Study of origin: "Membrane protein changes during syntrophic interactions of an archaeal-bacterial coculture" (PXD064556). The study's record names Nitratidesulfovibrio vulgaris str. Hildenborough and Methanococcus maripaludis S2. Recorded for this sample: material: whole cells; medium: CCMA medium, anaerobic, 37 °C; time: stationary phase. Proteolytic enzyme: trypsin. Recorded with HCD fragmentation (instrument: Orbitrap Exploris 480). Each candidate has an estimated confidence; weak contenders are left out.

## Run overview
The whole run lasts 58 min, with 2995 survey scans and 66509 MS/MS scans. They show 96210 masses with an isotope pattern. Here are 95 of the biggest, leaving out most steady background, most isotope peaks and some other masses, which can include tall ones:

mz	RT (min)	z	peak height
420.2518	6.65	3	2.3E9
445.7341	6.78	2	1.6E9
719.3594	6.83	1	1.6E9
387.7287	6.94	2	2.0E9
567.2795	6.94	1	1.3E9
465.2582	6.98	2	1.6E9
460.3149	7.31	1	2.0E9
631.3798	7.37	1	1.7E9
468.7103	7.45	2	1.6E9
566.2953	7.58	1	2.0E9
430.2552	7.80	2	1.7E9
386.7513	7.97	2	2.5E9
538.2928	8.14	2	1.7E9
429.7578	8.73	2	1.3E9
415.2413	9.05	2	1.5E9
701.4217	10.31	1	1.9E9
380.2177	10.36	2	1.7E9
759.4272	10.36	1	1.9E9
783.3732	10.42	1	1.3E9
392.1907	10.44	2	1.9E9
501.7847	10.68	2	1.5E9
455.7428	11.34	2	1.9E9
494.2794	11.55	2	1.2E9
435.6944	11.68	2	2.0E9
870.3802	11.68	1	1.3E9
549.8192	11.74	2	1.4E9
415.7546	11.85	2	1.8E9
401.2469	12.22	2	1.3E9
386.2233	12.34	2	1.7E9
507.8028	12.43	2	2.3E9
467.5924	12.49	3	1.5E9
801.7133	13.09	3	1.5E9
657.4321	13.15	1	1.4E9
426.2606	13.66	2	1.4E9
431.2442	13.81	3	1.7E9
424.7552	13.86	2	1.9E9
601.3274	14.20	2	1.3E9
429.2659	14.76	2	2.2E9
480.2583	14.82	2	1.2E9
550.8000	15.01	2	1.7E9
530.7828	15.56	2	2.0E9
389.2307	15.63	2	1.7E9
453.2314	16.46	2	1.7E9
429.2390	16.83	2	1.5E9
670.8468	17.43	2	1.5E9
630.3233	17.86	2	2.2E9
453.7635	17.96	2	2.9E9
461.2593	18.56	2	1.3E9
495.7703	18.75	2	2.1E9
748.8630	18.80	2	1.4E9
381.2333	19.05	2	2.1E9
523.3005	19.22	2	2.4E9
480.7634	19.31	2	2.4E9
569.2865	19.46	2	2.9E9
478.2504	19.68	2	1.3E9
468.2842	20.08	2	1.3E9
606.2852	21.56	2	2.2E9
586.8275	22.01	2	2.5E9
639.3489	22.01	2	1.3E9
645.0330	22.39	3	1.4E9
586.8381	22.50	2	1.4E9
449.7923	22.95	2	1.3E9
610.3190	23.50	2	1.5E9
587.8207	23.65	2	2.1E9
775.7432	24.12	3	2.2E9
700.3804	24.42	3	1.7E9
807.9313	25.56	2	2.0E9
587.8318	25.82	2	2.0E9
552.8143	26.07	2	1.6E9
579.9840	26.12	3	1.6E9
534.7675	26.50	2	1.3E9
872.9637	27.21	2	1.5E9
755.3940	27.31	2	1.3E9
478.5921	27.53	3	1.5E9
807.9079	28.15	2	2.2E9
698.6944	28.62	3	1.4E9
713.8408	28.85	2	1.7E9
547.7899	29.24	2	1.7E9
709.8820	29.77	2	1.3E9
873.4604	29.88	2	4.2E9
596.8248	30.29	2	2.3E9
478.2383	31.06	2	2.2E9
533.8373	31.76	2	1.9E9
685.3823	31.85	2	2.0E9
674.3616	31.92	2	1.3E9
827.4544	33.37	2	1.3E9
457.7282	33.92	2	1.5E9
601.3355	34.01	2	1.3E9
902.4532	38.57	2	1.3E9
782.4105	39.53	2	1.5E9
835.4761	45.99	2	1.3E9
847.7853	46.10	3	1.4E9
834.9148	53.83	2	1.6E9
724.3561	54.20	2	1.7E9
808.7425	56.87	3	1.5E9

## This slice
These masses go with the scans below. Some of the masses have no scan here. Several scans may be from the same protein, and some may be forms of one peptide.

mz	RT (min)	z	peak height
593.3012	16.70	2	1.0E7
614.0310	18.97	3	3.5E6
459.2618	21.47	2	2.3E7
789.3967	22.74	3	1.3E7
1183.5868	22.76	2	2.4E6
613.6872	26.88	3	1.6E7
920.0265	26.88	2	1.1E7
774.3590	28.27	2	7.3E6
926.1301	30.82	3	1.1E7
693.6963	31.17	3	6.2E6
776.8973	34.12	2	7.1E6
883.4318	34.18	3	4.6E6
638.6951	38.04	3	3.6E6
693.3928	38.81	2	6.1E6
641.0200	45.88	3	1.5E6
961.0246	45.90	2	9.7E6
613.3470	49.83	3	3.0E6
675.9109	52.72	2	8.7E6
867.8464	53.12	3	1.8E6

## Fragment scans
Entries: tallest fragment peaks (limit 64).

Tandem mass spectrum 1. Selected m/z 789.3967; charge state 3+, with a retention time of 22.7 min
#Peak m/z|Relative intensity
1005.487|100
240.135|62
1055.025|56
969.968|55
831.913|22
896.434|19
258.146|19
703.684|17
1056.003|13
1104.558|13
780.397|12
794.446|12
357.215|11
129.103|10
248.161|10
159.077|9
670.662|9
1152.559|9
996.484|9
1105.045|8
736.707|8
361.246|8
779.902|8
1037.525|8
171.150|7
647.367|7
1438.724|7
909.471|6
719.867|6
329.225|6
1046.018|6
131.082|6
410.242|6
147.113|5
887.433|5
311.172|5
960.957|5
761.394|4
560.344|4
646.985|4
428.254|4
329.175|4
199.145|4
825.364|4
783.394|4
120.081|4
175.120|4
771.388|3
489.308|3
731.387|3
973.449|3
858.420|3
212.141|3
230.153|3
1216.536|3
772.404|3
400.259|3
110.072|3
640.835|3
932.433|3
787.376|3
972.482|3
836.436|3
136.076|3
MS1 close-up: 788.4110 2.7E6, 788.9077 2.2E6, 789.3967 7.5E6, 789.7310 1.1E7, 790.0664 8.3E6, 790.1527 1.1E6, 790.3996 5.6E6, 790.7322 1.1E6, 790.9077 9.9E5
Best hit: GTVVAFESHGTKDQDFSAQLTK - very high
From: High-affinity branched-chain amino acid ABC transporter, perisplasmic amino acid binding protein (DVU_2744, Q727W0, Nitratidesulfovibrio vulgaris)
Fragment ions: 110.072 immonium H | 120.081 immonium F | 129.103 y1-H2O | 131.082 a2 | 147.113 y1 | 159.077 b2 | 171.150 VV-CO internal | 199.145 VV internal | 230.153 a3 | 240.135 b3-H2O | 248.161 y2 | 258.146 b3 | 357.215 b4 | 361.246 y3 | 400.259 a5 | 410.242 b5-H2O | 428.254 b5 | 489.308 y4 | 560.344 y5 | 640.835 y11++ | 703.684 y19+++ | 719.867 y13++ | 736.707 y20+++ | 783.394 prec-H2O+++ | 794.446 y7 | 831.913 y15++ | 887.433 y16-H2O++ | 896.434 y16++ | 909.471 y8 | 960.957 y17-H2O++ | 969.968 y17++ | 996.484 y18-H2O++ | 1005.487 y18++ | 1037.525 y9 | 1046.018 y19-H2O++ | 1055.025 y19++ | 1104.558 y20++ | 1152.559 y10 | 1438.724 y13

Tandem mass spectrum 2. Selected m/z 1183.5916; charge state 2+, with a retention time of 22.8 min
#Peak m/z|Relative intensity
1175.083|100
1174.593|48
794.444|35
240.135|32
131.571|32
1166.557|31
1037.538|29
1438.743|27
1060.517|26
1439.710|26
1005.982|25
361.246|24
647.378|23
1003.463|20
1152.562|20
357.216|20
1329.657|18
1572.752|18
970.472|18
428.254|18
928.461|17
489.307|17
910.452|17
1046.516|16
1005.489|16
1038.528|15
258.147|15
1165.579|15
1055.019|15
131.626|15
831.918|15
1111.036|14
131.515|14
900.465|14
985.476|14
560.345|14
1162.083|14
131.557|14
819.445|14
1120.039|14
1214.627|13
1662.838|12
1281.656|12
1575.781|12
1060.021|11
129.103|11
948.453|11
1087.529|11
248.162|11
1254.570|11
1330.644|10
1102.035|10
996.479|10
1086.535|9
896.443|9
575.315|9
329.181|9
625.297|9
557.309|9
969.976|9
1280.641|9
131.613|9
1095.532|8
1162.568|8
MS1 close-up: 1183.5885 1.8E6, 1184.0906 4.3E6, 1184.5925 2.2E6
Same neutral mass as scan 1, in a different charge state and at about the same time. Recurring here: scan 1's y9, y10, y13, y15++, y16++, y17++, y18++ and y19++.
Best hit: GTVVAFESHGTKDQDFSAQLTK - very high
From: High-affinity branched-chain amino acid ABC transporter, perisplasmic amino acid binding protein (DVU_2744, Q727W0, Nitratidesulfovibrio vulgaris)
Fragment ions: 129.103 y1-H2O | 240.135 b3-H2O | 248.162 y2 | 258.147 b3 | 357.216 b4 | 361.246 y3 | 428.254 b5 | 489.307 y4 | 557.309 b6-H2O | 560.345 y5 | 575.315 b6 | 647.378 y6 | 794.444 y7 | 831.918 y15++ | 896.443 y16++ | 900.465 a9 | 910.452 b9-H2O | 928.461 b9 | 969.976 y17++ | 970.472 y17++ iso1 | 985.476 b10 | 996.479 y18-H2O++ | 1003.463 b19++ | 1005.489 y18++ | 1005.982 y18++ iso1 | 1037.538 y9 | 1046.516 y19-NH3++ | 1055.019 y19++ | 1060.021 b20++ | 1060.517 b20++ iso1 | 1086.535 b11 | 1087.529 b11 iso1 | 1102.035 b21-NH3++ | 1152.562 y10 | 1174.593 prec-H2O++ | 1175.083 prec-NH3++ | 1214.627 b12 | 1280.641 y11 | 1329.657 b13 | 1438.743 y13 | 1439.710 b14-H2O | 1572.752 b15 | 1575.781 y14 | 1662.838 y15

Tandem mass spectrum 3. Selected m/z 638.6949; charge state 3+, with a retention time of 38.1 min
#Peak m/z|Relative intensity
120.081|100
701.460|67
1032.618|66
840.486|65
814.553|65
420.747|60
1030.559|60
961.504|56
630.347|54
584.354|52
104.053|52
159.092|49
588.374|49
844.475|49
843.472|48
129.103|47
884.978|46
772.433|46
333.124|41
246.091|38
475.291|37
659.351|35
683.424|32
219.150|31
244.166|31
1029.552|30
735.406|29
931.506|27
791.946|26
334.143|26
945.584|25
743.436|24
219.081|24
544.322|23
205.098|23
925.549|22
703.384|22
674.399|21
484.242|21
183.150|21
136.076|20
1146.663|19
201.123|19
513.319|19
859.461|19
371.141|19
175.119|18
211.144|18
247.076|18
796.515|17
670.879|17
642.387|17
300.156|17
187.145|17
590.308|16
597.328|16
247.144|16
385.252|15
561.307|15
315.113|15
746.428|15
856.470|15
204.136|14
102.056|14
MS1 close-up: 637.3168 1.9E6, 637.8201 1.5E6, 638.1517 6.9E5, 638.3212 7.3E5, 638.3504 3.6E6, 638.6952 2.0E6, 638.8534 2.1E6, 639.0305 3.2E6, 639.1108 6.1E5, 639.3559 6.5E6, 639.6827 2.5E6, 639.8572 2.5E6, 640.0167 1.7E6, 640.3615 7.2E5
Best hit: ADTIKIGFDIPLTGDIPK - high
From: High-affinity branched-chain amino acid ABC transporter, perisplasmic amino acid binding protein (DVU_2744, Q727W0, Nitratidesulfovibrio vulgaris)
Fragment ions: 120.081 immonium F | 129.103 y1-H2O | 244.166 y2 | 420.747 y8++ | 630.347 y6 | 642.387 b6 | 743.436 y7 | 840.486 y8 | 961.504 b9

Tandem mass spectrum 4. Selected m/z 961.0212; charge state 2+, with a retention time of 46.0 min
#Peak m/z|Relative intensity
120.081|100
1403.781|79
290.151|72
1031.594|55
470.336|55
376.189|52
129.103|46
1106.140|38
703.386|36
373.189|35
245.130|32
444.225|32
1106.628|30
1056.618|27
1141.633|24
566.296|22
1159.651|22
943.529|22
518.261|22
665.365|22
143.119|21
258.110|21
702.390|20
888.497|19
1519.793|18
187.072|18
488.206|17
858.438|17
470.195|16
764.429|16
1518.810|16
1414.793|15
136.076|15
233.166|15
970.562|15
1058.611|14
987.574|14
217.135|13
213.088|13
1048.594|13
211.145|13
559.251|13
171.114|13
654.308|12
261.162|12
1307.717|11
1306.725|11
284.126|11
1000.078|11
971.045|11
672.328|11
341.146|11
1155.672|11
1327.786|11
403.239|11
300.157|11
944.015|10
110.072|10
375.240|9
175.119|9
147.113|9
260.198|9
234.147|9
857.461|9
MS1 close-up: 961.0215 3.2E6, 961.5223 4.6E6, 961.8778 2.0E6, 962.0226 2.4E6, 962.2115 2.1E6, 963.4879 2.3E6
Best hit: AAFLDPFQAPVVVNFASK - very high
From: High-affinity branched-chain amino acid ABC transporter, perisplasmic amino acid binding protein (DVU_2744, Q727W0, Nitratidesulfovibrio vulgaris)
Fragment ions: 120.081 immonium F | 129.103 y1-H2O | 147.113 y1 | 234.147 y2 | 290.151 b3 | 373.189 PFQ internal | 375.240 a4 | 376.189 FLD internal | 403.239 b4 | 444.225 PFQA internal | 518.261 b5 | 566.296 y5 | 665.365 y6 | 702.390 y13++ | 764.429 y7 | 943.529 y9-NH3 | 1031.594 y10 | 1141.633 y11-H2O | 1159.651 y11 | 1306.725 y12 | 1403.781 y13 | 1518.810 y14

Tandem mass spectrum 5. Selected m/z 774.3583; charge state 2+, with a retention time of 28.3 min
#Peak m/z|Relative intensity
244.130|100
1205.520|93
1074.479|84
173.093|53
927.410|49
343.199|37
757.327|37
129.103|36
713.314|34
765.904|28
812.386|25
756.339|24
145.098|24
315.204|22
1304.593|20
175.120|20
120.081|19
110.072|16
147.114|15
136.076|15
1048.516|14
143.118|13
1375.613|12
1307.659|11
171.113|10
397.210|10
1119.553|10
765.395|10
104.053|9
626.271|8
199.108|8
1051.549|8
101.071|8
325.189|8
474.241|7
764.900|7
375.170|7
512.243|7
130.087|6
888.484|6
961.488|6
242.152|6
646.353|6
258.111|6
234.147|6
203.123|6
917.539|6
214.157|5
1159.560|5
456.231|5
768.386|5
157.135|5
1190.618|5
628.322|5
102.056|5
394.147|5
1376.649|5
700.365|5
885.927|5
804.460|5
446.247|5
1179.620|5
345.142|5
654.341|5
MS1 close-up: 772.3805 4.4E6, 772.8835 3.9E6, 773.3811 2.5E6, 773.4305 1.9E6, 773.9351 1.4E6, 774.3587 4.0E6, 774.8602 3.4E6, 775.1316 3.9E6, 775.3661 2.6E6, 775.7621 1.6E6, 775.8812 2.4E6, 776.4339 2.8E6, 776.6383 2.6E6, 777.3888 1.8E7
Best hit: TAAVMFDVSNDYSK - very high
From: High-affinity branched-chain amino acid ABC transporter, perisplasmic amino acid binding protein (DVU_2744, Q727W0, Nitratidesulfovibrio vulgaris)
Fragment ions: 104.053 immonium M | 120.081 immonium F | 129.103 y1-H2O | 130.087 y1-NH3 | 136.076 immonium Y | 143.118 AV-CO internal | 145.098 a2 | 147.114 y1 | 171.113 AV internal | 173.093 b2 | 234.147 y2 | 242.152 AAV internal | 244.130 b3 | 315.204 a4 | 325.189 b4-H2O | 343.199 b4 | 394.147 MFD internal | 397.210 y3 | 446.247 a5 | 456.231 b5-H2O | 474.241 b5 | 512.243 y4 | 713.314 y6 | 812.386 y7 | 927.410 y8 | 1074.479 y9 | 1205.520 y10 | 1304.593 y11

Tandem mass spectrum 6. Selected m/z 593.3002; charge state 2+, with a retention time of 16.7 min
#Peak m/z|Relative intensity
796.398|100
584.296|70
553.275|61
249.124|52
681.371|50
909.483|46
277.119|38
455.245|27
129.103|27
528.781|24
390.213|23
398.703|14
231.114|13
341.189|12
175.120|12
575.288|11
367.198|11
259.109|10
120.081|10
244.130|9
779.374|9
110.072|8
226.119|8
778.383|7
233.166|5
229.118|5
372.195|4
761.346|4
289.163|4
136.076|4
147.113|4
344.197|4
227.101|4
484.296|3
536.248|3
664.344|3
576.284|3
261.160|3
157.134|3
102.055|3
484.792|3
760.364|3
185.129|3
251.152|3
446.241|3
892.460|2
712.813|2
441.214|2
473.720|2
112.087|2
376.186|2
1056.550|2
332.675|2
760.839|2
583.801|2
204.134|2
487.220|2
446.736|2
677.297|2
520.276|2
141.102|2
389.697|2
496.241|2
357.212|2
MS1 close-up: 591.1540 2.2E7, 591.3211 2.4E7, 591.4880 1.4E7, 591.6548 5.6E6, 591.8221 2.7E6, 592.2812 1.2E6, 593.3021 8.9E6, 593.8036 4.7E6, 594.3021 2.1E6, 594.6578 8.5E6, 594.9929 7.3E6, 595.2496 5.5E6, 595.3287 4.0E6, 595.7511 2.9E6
Best hit: EFIDKYTNR - very high
From: High-affinity branched-chain amino acid ABC transporter, perisplasmic amino acid binding protein (DVU_2744, Q727W0, Nitratidesulfovibrio vulgaris)
Fragment ions: 102.055 a1 | 112.087 immonium R-NH3 | 120.081 immonium F | 136.076 immonium Y | 175.120 y1 | 229.118 ID internal | 233.166 FI-CO internal | 244.130 DK internal | 249.124 a2 | 259.109 b2-H2O | 261.160 FI internal | 277.119 b2 | 289.163 y2 | 332.675 y5-NH3++ | 341.189 y5++ | 357.212 IDK internal | 372.195 b3-H2O | 376.186 FID internal | 389.697 b6-H2O++ | 390.213 y3 | 398.703 b6++ | 446.241 y7-H2O++ | 446.736 y7-NH3++ | 455.245 y7++ | 487.220 b4-H2O | 520.276 IDKY internal | 528.781 y8++ | 536.248 y4-NH3 | 553.275 y4 | 584.296 prec-H2O++ | 664.344 y5-NH3 | 681.371 y5 | 778.383 b6-H2O | 796.398 b6 | 892.460 y7-NH3 | 909.483 y7 | 1056.550 y8

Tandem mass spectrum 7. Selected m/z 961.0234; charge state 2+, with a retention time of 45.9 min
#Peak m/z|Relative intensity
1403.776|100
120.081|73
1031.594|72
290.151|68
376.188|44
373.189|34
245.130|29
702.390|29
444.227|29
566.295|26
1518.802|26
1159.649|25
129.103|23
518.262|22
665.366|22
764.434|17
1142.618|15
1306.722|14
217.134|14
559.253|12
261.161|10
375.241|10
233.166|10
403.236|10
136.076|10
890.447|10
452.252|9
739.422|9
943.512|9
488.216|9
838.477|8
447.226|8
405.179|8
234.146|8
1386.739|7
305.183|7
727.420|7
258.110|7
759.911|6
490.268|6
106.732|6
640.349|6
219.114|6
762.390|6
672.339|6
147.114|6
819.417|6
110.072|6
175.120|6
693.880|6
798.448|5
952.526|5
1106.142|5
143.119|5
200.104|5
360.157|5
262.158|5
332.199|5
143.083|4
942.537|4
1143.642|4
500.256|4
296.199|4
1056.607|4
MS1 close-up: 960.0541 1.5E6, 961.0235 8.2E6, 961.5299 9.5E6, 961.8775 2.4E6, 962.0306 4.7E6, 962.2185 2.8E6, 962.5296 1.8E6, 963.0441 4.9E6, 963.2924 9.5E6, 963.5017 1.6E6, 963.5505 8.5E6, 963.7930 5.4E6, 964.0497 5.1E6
Same precursor as scan 4 and at about the same time. Shared peaks include that scan's y6, y7, y10, y11, y12, y13, y13++ and y14.
Best hit: AAFLDPFQAPVVVNFASK - very high
From: High-affinity branched-chain amino acid ABC transporter, perisplasmic amino acid binding protein (DVU_2744, Q727W0, Nitratidesulfovibrio vulgaris)
Fragment ions: 120.081 immonium F | 129.103 y1-H2O | 143.083 b2 | 147.114 y1 | 200.104 QA internal | 217.134 PF-CO internal | 219.114 AF internal | 233.166 FL-CO internal | 234.146 y2 | 245.130 PF internal | 261.161 FL internal | 262.158 a3 | 290.151 b3 | 296.199 PVV internal | 305.183 y3 | 332.199 AFL internal | 360.157 DPF internal | 373.189 PFQ internal | 375.241 a4 | 376.188 FLD internal | 403.236 b4 | 444.227 PFQA internal | 447.226 AFLD internal | 452.252 y4 | 488.216 DPFQ internal | 490.268 a5 | 500.256 b5-H2O | 518.262 b5 | 566.295 y5 | 640.349 PFQAPV internal | 665.366 y6 | 693.880 y13-NH3++ | 702.390 y13++ | 759.911 y14++ | 762.390 b7 | 764.434 y7 | 890.447 b8 | 942.537 y9-H2O | 1031.594 y10 | 1142.618 y11-NH3 | 1159.649 y11 | 1306.722 y12 | 1386.739 y13-NH3 | 1403.776 y13 | 1518.802 y14

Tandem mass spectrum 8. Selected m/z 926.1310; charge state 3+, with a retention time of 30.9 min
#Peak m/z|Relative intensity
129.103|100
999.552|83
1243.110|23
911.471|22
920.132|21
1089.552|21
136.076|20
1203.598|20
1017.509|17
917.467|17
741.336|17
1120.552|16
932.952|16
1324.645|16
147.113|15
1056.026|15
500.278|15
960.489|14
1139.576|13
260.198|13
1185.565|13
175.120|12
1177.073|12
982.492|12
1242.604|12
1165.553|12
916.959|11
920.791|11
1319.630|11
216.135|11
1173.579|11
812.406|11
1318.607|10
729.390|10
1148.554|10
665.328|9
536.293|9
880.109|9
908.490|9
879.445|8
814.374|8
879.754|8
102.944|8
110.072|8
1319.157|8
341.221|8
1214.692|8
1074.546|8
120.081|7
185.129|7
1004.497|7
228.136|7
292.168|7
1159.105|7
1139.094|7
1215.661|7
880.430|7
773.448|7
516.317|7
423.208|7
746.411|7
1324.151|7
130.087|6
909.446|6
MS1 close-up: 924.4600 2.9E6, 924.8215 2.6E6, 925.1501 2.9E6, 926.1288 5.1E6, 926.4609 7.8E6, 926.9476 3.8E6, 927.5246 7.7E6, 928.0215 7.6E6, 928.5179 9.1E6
Best hit: KYMLEFVYEDNESKPESAVNAALK with an M+1 precursor - very high
From: High-affinity branched-chain amino acid ABC transporter, perisplasmic amino acid binding protein (DVU_2744, Q727W0, Nitratidesulfovibrio vulgaris)
Fragment ions: 120.081 immonium F | 129.103 y1-H2O | 130.087 y1-NH3 | 136.076 immonium Y | 147.113 y1 | 185.129 AL internal | 216.135 SK internal | 260.198 y2 | 292.168 b2 | 423.208 b3 | 500.278 y10++ | 516.317 y5 | 536.293 b4 | 665.328 b5 | 729.390 y14++ | 773.448 y8 | 812.406 b6 | 911.471 b7 | 920.132 prec-NH3+++ | 932.952 y17++ | 982.492 y18++ | 999.552 y10 | 1056.026 y19++ | 1074.546 b8 | 1120.552 y20++ | 1177.073 y21++ | 1185.565 b9-H2O | 1203.598 b9 | 1214.692 y12 | 1242.604 y22++ | 1243.110 y22++ iso1 | 1318.607 b10 | 1324.151 y23++ | 1324.645 y23++ iso1

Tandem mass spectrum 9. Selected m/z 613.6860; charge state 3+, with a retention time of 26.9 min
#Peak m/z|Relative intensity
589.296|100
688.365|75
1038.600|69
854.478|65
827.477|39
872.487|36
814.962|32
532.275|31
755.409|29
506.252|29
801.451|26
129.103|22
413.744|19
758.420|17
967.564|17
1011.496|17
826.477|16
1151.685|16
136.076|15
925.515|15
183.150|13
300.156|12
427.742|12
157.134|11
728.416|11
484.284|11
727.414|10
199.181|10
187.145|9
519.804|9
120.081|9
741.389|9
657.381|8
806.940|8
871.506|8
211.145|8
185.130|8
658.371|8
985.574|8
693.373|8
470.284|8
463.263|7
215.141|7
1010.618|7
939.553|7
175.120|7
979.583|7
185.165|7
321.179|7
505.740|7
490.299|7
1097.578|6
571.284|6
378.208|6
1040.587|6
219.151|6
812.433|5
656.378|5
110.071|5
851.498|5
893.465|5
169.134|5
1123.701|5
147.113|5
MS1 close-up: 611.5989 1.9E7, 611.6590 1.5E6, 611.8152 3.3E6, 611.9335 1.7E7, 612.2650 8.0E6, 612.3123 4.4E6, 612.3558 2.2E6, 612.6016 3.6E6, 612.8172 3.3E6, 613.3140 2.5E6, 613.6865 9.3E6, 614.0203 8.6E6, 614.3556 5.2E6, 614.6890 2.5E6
Best hit: LIERDQVLAIVGPNSSK - very high
From: High-affinity branched-chain amino acid ABC transporter, perisplasmic amino acid binding protein (DVU_2744, Q727W0, Nitratidesulfovibrio vulgaris)
Fragment ions: 129.103 y1-H2O | 147.113 y1 | 157.134 LA-CO internal | 185.130 LA internal | 199.181 a2 | 321.179 y3 | 378.208 b6++ | 427.742 b7++ | 484.284 b8++ | 519.804 b9++ | 532.275 y5 | 571.284 y6-H2O | 589.296 y6 | 688.365 y7 | 727.414 a6 | 755.409 b6 | 801.451 y8 | 806.940 y15++ | 826.477 a7 | 854.478 b7 | 872.487 y9 | 967.564 b8 | 985.574 y10 | 1038.600 b9 | 1151.685 b10

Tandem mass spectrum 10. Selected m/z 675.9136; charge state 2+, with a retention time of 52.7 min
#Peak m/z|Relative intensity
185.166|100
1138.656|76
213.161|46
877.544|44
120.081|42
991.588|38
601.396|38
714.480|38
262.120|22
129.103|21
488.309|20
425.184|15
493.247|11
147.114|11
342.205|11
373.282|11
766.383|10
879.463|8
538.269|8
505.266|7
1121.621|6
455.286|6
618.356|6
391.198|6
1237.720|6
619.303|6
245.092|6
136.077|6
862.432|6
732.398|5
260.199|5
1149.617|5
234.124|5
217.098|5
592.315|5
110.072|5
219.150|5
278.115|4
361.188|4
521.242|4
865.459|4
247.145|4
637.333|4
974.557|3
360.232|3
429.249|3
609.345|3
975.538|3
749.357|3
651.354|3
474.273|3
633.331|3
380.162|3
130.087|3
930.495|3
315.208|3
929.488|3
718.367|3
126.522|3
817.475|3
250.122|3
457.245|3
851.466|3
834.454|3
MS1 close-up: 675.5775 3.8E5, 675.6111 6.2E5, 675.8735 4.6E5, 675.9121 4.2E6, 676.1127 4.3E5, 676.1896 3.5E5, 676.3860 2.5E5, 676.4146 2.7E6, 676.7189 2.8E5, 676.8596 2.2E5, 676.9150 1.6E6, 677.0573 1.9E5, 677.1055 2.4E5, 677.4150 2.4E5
Best hit: LVFNYIIDLIK - very high
From: Exosome subunit (MMP0300, Q6M0H1, Methanococcus maripaludis)
Fragment ions: 120.081 immonium F | 129.103 y1-H2O | 130.087 y1-NH3 | 136.077 immonium Y | 147.114 y1 | 185.166 a2 | 213.161 b2 | 219.150 VF-CO internal | 234.124 FN-CO internal | 247.145 VF internal | 250.122 NY-CO internal | 260.199 y2 | 262.120 FN internal | 278.115 NY internal | 342.205 IID internal | 360.232 b3 | 361.188 VFN internal | 373.282 y3 | 391.198 NYI internal | 425.184 FNY internal | 455.286 IIDL internal | 457.245 b4-NH3 | 474.273 b4 | 488.309 y4 | 505.266 YIID internal | 538.269 FNYI internal | 601.396 y5 | 609.345 a5 | 637.333 b5 | 714.480 y6 | 877.544 y7 | 974.557 y8-NH3 | 991.588 y8 | 1121.621 y9-NH3 | 1138.656 y9 | 1237.720 y10

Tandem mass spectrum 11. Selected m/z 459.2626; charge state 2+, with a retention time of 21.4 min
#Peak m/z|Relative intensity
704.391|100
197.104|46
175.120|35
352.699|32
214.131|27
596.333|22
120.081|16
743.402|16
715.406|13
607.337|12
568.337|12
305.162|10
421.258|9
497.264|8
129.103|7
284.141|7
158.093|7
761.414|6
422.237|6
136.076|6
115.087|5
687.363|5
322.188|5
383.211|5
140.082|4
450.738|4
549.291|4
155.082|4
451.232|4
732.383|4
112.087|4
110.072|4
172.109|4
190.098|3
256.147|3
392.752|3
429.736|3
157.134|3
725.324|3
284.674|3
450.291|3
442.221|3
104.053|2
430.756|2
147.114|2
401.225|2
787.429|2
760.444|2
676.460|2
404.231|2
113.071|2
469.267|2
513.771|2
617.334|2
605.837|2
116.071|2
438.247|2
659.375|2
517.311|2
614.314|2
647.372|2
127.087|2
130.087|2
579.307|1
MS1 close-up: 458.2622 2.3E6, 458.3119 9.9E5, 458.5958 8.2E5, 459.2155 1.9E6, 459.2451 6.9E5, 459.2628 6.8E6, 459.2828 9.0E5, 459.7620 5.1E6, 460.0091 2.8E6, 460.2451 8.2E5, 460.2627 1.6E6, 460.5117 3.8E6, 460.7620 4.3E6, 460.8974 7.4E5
Best hit: GRPWVFR - very high
From: High-affinity branched-chain amino acid ABC transporter, perisplasmic amino acid binding protein (DVU_2744, Q727W0, Nitratidesulfovibrio vulgaris)
Fragment ions: 112.087 immonium R-NH3 | 120.081 immonium F | 158.093 y1-NH3 | 175.120 y1 | 197.104 b2-NH3 | 214.131 b2 | 256.147 PW-CO internal | 284.141 PW internal | 305.162 y2-NH3 | 322.188 y2 | 352.699 y5++ | 383.211 PWV internal | 404.231 y3-NH3 | 421.258 y3 | 422.237 y6-NH3++ | 469.267 a4 | 497.264 b4 | 568.337 a5 | 579.307 b5-NH3 | 596.333 b5 | 607.337 y4 | 687.363 y5-NH3 | 704.391 y5 | 715.406 a6 | 743.402 b6

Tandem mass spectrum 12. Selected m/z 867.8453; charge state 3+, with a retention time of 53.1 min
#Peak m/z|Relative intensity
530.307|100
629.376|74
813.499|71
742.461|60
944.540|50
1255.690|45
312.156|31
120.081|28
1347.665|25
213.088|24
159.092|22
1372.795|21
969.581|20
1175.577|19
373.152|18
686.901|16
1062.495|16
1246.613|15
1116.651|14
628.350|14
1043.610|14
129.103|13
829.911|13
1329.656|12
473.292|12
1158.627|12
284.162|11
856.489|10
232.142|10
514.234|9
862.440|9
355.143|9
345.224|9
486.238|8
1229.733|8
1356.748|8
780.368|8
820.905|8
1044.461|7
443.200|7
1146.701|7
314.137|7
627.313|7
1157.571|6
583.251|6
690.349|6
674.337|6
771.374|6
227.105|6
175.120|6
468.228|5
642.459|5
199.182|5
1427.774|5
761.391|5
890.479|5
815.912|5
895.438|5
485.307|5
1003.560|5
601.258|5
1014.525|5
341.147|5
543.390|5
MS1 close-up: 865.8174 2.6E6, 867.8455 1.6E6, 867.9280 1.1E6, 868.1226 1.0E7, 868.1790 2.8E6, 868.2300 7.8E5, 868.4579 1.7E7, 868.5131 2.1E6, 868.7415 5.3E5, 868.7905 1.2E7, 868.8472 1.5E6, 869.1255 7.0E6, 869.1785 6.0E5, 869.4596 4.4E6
Best hit: LLAAKPDFIFLPENYNIVALIVK - high
From: High-affinity branched-chain amino acid ABC transporter, perisplasmic amino acid binding protein (DVU_2744, Q727W0, Nitratidesulfovibrio vulgaris)
Fragment ions: 120.081 immonium F | 129.103 y1-H2O | 199.182 a2 | 341.147 PEN internal | 543.390 y5 | 629.376 y11-H2O++ | 642.459 y6 | 686.901 y12++ | 856.489 b8 | 969.581 b9 | 1116.651 b10 | 1146.701 y10 | 1229.733 b11 | 1372.795 y12
Further peaks fit a co-eluting peptide: EGWLDFDKAIATPDVMALVGQIGR, 3+, precursor 868.12. Ions: 175.120 y1 | 232.142 y2 | 345.224 y3 | 373.152 b3 | 486.238 b4 | 530.307 y5 | 742.461 y7 | 813.499 y8 | 944.540 y9 | 1043.610 y10 | 1062.495 b9 | 1175.577 b10 | 1246.613 b11 | 1255.690 y12 | 1347.665 b12 | 1356.748 y13 | 1427.774 y14

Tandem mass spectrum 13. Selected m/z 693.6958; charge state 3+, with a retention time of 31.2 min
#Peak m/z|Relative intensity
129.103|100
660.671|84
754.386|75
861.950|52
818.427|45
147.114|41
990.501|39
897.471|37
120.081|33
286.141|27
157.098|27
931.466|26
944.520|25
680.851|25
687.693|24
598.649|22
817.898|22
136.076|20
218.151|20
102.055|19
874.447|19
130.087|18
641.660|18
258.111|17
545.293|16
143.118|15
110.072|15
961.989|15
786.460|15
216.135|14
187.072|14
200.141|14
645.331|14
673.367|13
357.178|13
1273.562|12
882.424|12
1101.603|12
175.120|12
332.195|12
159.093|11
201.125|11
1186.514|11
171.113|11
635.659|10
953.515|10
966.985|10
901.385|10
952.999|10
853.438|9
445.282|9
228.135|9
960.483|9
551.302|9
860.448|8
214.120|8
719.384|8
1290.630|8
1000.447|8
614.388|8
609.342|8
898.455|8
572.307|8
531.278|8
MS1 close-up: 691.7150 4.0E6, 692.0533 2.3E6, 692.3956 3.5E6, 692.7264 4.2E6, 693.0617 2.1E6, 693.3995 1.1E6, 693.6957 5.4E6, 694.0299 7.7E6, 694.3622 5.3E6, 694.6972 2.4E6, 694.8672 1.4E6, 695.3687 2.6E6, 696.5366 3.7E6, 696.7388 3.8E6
Best hit: VGEASKFAAEMLRDEINAK - very high
From: High-affinity branched-chain amino acid ABC transporter, perisplasmic amino acid binding protein (DVU_2744, Q727W0, Nitratidesulfovibrio vulgaris)
Fragment ions: 102.055 immonium E | 120.081 immonium F | 129.103 a2 | 130.087 y1-NH3 | 147.114 y1 | 157.098 b2 | 187.072 GE internal | 200.141 y2-H2O | 201.125 y2-NH3 | 216.135 SK internal | 218.151 y2 | 228.135 IN internal | 258.111 GEA internal | 286.141 b3 | 332.195 y3 | 357.178 b4 | 445.282 y4 | 545.293 y9++ | 572.307 b6 | 598.649 y16+++ | 641.660 y17+++ | 645.331 y11++ | 660.671 y18+++ | 680.851 y12++ | 687.693 prec-H2O+++ | 719.384 b7 | 754.386 y13++ | 817.898 b15++ | 818.427 y14++ | 853.438 y15-NH3++ | 861.950 y15++ | 874.447 b16++ | 897.471 y16++ | 931.466 b17++ | 961.989 y17++ | 966.985 b18++ | 990.501 b10

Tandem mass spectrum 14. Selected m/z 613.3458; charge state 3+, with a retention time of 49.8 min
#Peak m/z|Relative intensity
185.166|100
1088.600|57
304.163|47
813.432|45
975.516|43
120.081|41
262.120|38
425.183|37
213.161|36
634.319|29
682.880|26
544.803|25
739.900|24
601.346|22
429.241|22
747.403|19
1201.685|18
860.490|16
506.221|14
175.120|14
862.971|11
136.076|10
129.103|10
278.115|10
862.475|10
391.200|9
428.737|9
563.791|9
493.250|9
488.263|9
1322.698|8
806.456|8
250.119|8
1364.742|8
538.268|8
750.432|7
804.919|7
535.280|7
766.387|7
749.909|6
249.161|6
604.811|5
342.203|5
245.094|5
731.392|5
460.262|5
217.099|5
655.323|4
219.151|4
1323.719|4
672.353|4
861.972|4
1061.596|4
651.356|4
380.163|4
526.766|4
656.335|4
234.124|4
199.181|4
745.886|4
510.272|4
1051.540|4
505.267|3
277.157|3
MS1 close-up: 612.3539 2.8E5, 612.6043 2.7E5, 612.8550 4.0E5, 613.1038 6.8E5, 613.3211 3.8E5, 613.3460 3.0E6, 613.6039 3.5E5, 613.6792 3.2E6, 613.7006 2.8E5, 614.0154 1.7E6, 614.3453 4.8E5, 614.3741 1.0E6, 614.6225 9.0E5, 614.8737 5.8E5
Against scan 10, the neutral mass is about 487.20 Da heavier. Recurring here: scan 10's b2. Moved by the same mass: scan 10's y1 to 634.319 (y5 here), y2 to 747.403 (y6 here), y3 to 860.490 (y7 here), y4 to 975.516 (y8 here), y5 to 1088.600 (y9 here).
Best hit: LVFNYIIDLIKSDER - very high
From: Exosome subunit (MMP0300, Q6M0H1, Methanococcus maripaludis)
Fragment ions: 120.081 immonium F | 136.076 immonium Y | 175.120 y1 | 185.166 a2 | 213.161 b2 | 234.124 FN-CO internal | 249.161 YI-CO internal | 250.119 NY-CO internal | 262.120 FN internal | 277.157 YI internal | 278.115 NY internal | 304.163 y2 | 342.203 IID internal | 391.200 NYI internal | 425.183 FNY internal | 488.263 y8++ | 505.267 YIID internal | 506.221 y4 | 538.268 FNYI internal | 544.803 y9++ | 601.346 y10++ | 634.319 y5 | 682.880 y11++ | 731.392 y12-NH3++ | 739.900 y12++ | 747.403 y6 | 804.919 y13-NH3++ | 813.432 y13++ | 860.490 y7 | 862.971 y14++ | 975.516 y8 | 1088.600 y9 | 1201.685 y10 | 1364.742 y11

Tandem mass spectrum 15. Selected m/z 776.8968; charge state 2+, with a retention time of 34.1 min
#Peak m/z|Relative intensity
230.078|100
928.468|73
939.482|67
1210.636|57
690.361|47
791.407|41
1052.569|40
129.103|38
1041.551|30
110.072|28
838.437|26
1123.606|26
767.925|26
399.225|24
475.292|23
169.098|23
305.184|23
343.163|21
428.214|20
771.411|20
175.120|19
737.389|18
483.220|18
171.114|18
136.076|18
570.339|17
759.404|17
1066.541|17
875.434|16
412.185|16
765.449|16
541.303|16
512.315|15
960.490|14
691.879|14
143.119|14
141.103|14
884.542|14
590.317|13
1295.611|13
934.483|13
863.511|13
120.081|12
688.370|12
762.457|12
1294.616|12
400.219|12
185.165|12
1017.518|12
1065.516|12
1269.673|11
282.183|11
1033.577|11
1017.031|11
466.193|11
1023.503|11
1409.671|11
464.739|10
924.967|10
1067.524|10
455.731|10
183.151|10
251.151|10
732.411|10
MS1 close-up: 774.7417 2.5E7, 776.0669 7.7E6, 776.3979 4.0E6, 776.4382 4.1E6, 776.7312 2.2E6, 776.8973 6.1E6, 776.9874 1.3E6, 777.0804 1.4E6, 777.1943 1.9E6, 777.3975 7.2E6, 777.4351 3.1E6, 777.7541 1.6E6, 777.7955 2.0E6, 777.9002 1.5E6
Best hit: DNISAITTFDGITGK - very high
From: High-affinity branched-chain amino acid ABC transporter, perisplasmic amino acid binding protein (DVU_2744, Q727W0, Nitratidesulfovibrio vulgaris)
Fragment ions: 120.081 immonium F | 129.103 y1-H2O | 230.078 b2 | 305.184 y3 | 343.163 b3 | 412.185 b4-H2O | 475.292 y5 | 483.220 b5-H2O | 590.317 y6 | 737.389 y7 | 838.437 y8 | 939.482 y9 | 1052.569 y10 | 1123.606 y11 | 1210.636 y12
Further peaks fit a co-eluting peptide: AVLDLLHTPAFAER, 2+, precursor 776.93. Ions: 171.114 b2 | 175.120 y1 | 399.225 b4 | 512.315 b5 | 690.361 y6 | 762.457 b7 | 791.407 y7 | 928.468 y8 | 1041.551 y9 | 1269.673 y11

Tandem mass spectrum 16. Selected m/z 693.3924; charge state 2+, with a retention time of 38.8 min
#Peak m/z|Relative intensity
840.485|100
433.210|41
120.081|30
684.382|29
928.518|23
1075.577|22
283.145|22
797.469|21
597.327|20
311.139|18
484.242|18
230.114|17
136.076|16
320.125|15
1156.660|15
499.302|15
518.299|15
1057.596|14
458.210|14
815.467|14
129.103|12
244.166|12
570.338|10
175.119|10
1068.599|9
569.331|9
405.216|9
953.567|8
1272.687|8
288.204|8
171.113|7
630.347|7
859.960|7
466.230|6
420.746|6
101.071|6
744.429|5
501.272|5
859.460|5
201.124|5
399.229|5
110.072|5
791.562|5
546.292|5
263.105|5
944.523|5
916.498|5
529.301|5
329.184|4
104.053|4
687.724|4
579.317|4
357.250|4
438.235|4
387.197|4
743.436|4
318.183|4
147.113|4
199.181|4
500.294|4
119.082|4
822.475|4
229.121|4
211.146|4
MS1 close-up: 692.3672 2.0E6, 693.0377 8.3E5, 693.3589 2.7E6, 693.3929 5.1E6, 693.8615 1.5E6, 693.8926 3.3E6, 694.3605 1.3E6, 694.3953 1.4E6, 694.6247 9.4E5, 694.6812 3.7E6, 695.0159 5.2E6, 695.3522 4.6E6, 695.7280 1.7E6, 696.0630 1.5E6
Compared with scan 3, this peptide measures about 528.29 Da lighter. Shared peaks include that scan's y2, y6, y7, y8 and y8++. Shifted by that mass: scan 3's b9 to 433.210 (b4 here).
Best hit: IGFDIPLTGDIPK - very high
From: High-affinity branched-chain amino acid ABC transporter, perisplasmic amino acid binding protein (DVU_2744, Q727W0, Nitratidesulfovibrio vulgaris)
Fragment ions: 120.081 immonium F | 129.103 y1-H2O | 147.113 y1 | 171.113 b2 | 244.166 y2 | 318.183 b3 | 320.125 GFD internal | 357.250 y3 | 405.216 a4 | 420.746 y8++ | 433.210 b4 | 484.242 PLTGD internal | 518.299 a5 | 529.301 y5 | 546.292 b5 | 597.327 PLTGDI internal | 630.347 y6 | 684.382 prec-H2O++ | 743.436 y7 | 822.475 y8-H2O | 840.485 y8 | 953.567 y9 | 1068.599 y10 | 1272.687 y12
Further peaks fit a co-eluting peptide: TQVELAEVLDIR, 2+, precursor 693.39. Ions: 175.119 y1 | 230.114 b2 | 288.204 y2 | 329.184 b3 | 744.429 y6 | 815.467 y7 | 1057.596 y9 | 1156.660 y10

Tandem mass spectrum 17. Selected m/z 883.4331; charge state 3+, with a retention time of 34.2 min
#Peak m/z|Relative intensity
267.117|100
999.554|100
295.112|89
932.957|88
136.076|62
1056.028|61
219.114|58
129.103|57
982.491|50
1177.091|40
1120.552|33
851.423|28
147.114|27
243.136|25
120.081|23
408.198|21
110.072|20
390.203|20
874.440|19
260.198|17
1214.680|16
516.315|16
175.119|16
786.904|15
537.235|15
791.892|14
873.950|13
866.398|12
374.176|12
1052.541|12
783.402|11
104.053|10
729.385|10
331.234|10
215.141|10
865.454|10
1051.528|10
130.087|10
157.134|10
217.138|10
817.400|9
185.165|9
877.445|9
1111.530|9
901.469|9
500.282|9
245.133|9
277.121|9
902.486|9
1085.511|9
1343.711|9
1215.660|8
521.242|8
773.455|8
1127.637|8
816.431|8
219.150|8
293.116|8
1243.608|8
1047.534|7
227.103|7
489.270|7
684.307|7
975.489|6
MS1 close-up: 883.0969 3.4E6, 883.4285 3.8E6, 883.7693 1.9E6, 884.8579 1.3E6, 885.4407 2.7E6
Best hit: YMLEFVYEDNESKPESAVNAALK with an M+1 precursor - very high
From: High-affinity branched-chain amino acid ABC transporter, perisplasmic amino acid binding protein (DVU_2744, Q727W0, Nitratidesulfovibrio vulgaris)
Fragment ions: 104.053 immonium M | 120.081 immonium F | 129.103 y1-H2O | 130.087 y1-NH3 | 136.076 immonium Y | 147.114 y1 | 215.141 LE-CO internal | 217.138 ML-CO internal | 227.103 PE internal | 243.136 LE internal | 245.133 ML internal | 260.198 y2 | 267.117 a2 | 277.121 EF internal | 293.116 YE internal | 295.112 b2 | 331.234 y3 | 374.176 MLE internal | 390.203 LEF internal | 408.198 b3 | 489.270 LEFV internal | 500.282 y10++ | 516.315 y5 | 521.242 MLEF internal | 537.235 b4 | 684.307 b5 | 729.385 y14++ | 773.455 y8 | 786.904 y15++ | 851.423 y16++ | 902.486 y9 | 932.957 y17++ | 982.491 y18++ | 999.554 y10 | 1056.028 y19++ | 1111.530 y20-H2O++ | 1120.552 y20++ | 1127.637 y11 | 1177.091 y21++ | 1214.680 y12 | 1343.711 y13

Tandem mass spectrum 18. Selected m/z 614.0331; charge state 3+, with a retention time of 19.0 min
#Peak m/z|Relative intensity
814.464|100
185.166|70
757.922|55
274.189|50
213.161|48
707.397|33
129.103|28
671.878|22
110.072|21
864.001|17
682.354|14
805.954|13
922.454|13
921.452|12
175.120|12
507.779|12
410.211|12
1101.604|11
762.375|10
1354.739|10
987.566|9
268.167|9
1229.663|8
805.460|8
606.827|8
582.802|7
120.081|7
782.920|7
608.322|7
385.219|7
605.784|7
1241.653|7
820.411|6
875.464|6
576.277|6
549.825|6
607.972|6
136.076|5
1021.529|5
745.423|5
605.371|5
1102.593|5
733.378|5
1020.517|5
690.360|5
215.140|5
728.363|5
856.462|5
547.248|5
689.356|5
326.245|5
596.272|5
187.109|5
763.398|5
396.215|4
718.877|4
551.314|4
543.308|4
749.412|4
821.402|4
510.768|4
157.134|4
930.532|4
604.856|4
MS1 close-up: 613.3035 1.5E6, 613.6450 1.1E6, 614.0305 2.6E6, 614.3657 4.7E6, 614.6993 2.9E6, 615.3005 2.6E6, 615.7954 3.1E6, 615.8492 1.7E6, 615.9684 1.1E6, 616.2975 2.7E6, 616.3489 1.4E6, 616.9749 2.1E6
Best hit: IVLTAIQNGGKVEKDVR - very high
From: High-affinity branched-chain amino acid ABC transporter, perisplasmic amino acid binding protein (DVU_2744, Q727W0, Nitratidesulfovibrio vulgaris)
Fragment ions: 175.120 y1 | 185.166 a2 | 213.161 b2 | 215.140 LT internal | 274.189 y2 | 326.245 b3 | 543.308 y15+++ | 606.827 y11-NH3++ | 671.878 y12++ | 707.397 y13++ | 745.423 y6 | 749.412 y14-NH3++ | 757.922 y14++ | 805.460 y15-H2O++ | 805.954 y15-NH3++ | 814.464 y15++ | 864.001 y16++ | 930.532 y8 | 987.566 y9 | 1101.604 y10 | 1229.663 y11
Further peaks fit a co-eluting peptide: RLDPEAHVTMIDQASR, 3+, precursor 613.64. Ions: 385.219 b3 | 576.277 y5 | 682.354 b6 | 689.356 y6 | 921.452 y8 | 1020.517 y9

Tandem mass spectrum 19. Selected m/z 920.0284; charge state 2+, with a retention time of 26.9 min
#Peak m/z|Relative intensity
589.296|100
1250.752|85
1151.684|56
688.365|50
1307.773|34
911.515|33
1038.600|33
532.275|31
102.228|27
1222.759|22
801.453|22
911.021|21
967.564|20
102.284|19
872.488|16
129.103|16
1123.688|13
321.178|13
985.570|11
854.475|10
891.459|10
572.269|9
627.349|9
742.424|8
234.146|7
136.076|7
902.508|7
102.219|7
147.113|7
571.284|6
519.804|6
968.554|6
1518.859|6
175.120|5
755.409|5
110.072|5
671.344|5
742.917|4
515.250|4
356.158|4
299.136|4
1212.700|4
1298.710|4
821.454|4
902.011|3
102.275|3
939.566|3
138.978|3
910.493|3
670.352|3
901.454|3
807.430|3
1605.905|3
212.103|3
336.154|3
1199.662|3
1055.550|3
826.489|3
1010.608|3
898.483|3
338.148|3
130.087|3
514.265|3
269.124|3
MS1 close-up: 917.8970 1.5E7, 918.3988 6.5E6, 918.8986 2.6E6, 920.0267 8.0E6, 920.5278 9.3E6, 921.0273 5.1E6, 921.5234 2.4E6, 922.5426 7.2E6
The same neutral mass as scan 9, at another charge and at about the same time. The peaks in common include that scan's y1, y3, y5, y6, y7, y8, y9 and y10.
Best hit: LIERDQVLAIVGPNSSK - very high
From: High-affinity branched-chain amino acid ABC transporter, perisplasmic amino acid binding protein (DVU_2744, Q727W0, Nitratidesulfovibrio vulgaris)
Fragment ions: 129.103 y1-H2O | 130.087 y1-NH3 | 147.113 y1 | 212.103 PN internal | 234.146 y2 | 269.124 GPN internal | 299.136 PNS internal | 321.178 y3 | 356.158 GPNS internal | 514.265 y5-H2O | 515.250 y5-NH3 | 519.804 b9++ | 532.275 y5 | 571.284 y6-H2O | 572.269 y6-NH3 | 589.296 y6 | 627.349 b5 | 670.352 y7-H2O | 671.344 y7-NH3 | 688.365 y7 | 742.424 y14++ | 755.409 b6 | 801.453 y8 | 854.475 b7 | 872.488 y9 | 911.021 prec-H2O++ | 911.515 prec-NH3++ | 939.566 a8 | 967.564 b8 | 968.554 y10-NH3 | 985.570 y10 | 1010.608 a9 | 1038.600 b9 | 1123.688 a10 | 1151.684 b10 | 1212.700 y12 | 1222.759 a11 | 1250.752 b11 | 1307.773 b12 | 1518.859 b14 | 1605.905 b15

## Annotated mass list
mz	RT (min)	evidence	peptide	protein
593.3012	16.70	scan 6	EFIDKYTNR	High-affinity branched-chain amino acid ABC transporter, perisplasmic amino acid binding protein (Q727W0)
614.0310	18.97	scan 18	IVLTAIQNGGKVEKDVR	High-affinity branched-chain amino acid ABC transporter, perisplasmic amino acid binding protein (Q727W0)
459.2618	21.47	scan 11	GRPWVFR	High-affinity branched-chain amino acid ABC transporter, perisplasmic amino acid binding protein (Q727W0)
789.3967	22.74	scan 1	GTVVAFESHGTKDQDFSAQLTK	High-affinity branched-chain amino acid ABC transporter, perisplasmic amino acid binding protein (Q727W0)
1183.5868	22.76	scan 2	GTVVAFESHGTKDQDFSAQLTK	High-affinity branched-chain amino acid ABC transporter, perisplasmic amino acid binding protein (Q727W0)
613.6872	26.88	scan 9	LIERDQVLAIVGPNSSK	High-affinity branched-chain amino acid ABC transporter, perisplasmic amino acid binding protein (Q727W0)
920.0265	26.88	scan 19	LIERDQVLAIVGPNSSK	High-affinity branched-chain amino acid ABC transporter, perisplasmic amino acid binding protein (Q727W0)
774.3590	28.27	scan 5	TAAVMFDVSNDYSK	High-affinity branched-chain amino acid ABC transporter, perisplasmic amino acid binding protein (Q727W0)
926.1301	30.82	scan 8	KYMLEFVYEDNESKPESAVNAALK with an M+1 precursor	High-affinity branched-chain amino acid ABC transporter, perisplasmic amino acid binding protein (Q727W0)
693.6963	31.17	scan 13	VGEASKFAAEMLRDEINAK	High-affinity branched-chain amino acid ABC transporter, perisplasmic amino acid binding protein (Q727W0)
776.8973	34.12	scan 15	DNISAITTFDGITGK	High-affinity branched-chain amino acid ABC transporter, perisplasmic amino acid binding protein (Q727W0)
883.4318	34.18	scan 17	YMLEFVYEDNESKPESAVNAALK with an M+1 precursor	High-affinity branched-chain amino acid ABC transporter, perisplasmic amino acid binding protein (Q727W0)
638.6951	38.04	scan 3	ADTIKIGFDIPLTGDIPK	High-affinity branched-chain amino acid ABC transporter, perisplasmic amino acid binding protein (Q727W0)
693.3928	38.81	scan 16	IGFDIPLTGDIPK	High-affinity branched-chain amino acid ABC transporter, perisplasmic amino acid binding protein (Q727W0)
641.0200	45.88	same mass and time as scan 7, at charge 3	AAFLDPFQAPVVVNFASK	High-affinity branched-chain amino acid ABC transporter, perisplasmic amino acid binding protein (Q727W0)
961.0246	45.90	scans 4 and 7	AAFLDPFQAPVVVNFASK	High-affinity branched-chain amino acid ABC transporter, perisplasmic amino acid binding protein (Q727W0)
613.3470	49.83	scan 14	LVFNYIIDLIKSDER	Exosome subunit (Q6M0H1)
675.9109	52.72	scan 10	LVFNYIIDLIK	Exosome subunit (Q6M0H1)
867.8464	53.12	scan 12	LLAAKPDFIFLPENYNIVALIVK	High-affinity branched-chain amino acid ABC transporter, perisplasmic amino acid binding protein (Q727W0)

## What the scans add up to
- Scans 1, 2, 3, 4, 5, 6, 7, 8, 9, 11, 12, 13, 15, 16, 17, 18 and 19: 14 peptides of High-affinity branched-chain amino acid ABC transporter, perisplasmic amino acid binding protein (DVU_2744, Q727W0, Nitratidesulfovibrio vulgaris). These scans cover residues 21-57, 66-106, 135-159, 165-178, 195-239, 289-297, 315-331 and 339-353 of its 385 residues.
- Scans 10 and 14: 2 peptides of Exosome subunit (MMP0300, Q6M0H1, Methanococcus maripaludis). These scans cover residues 66-80 of its 153 residues.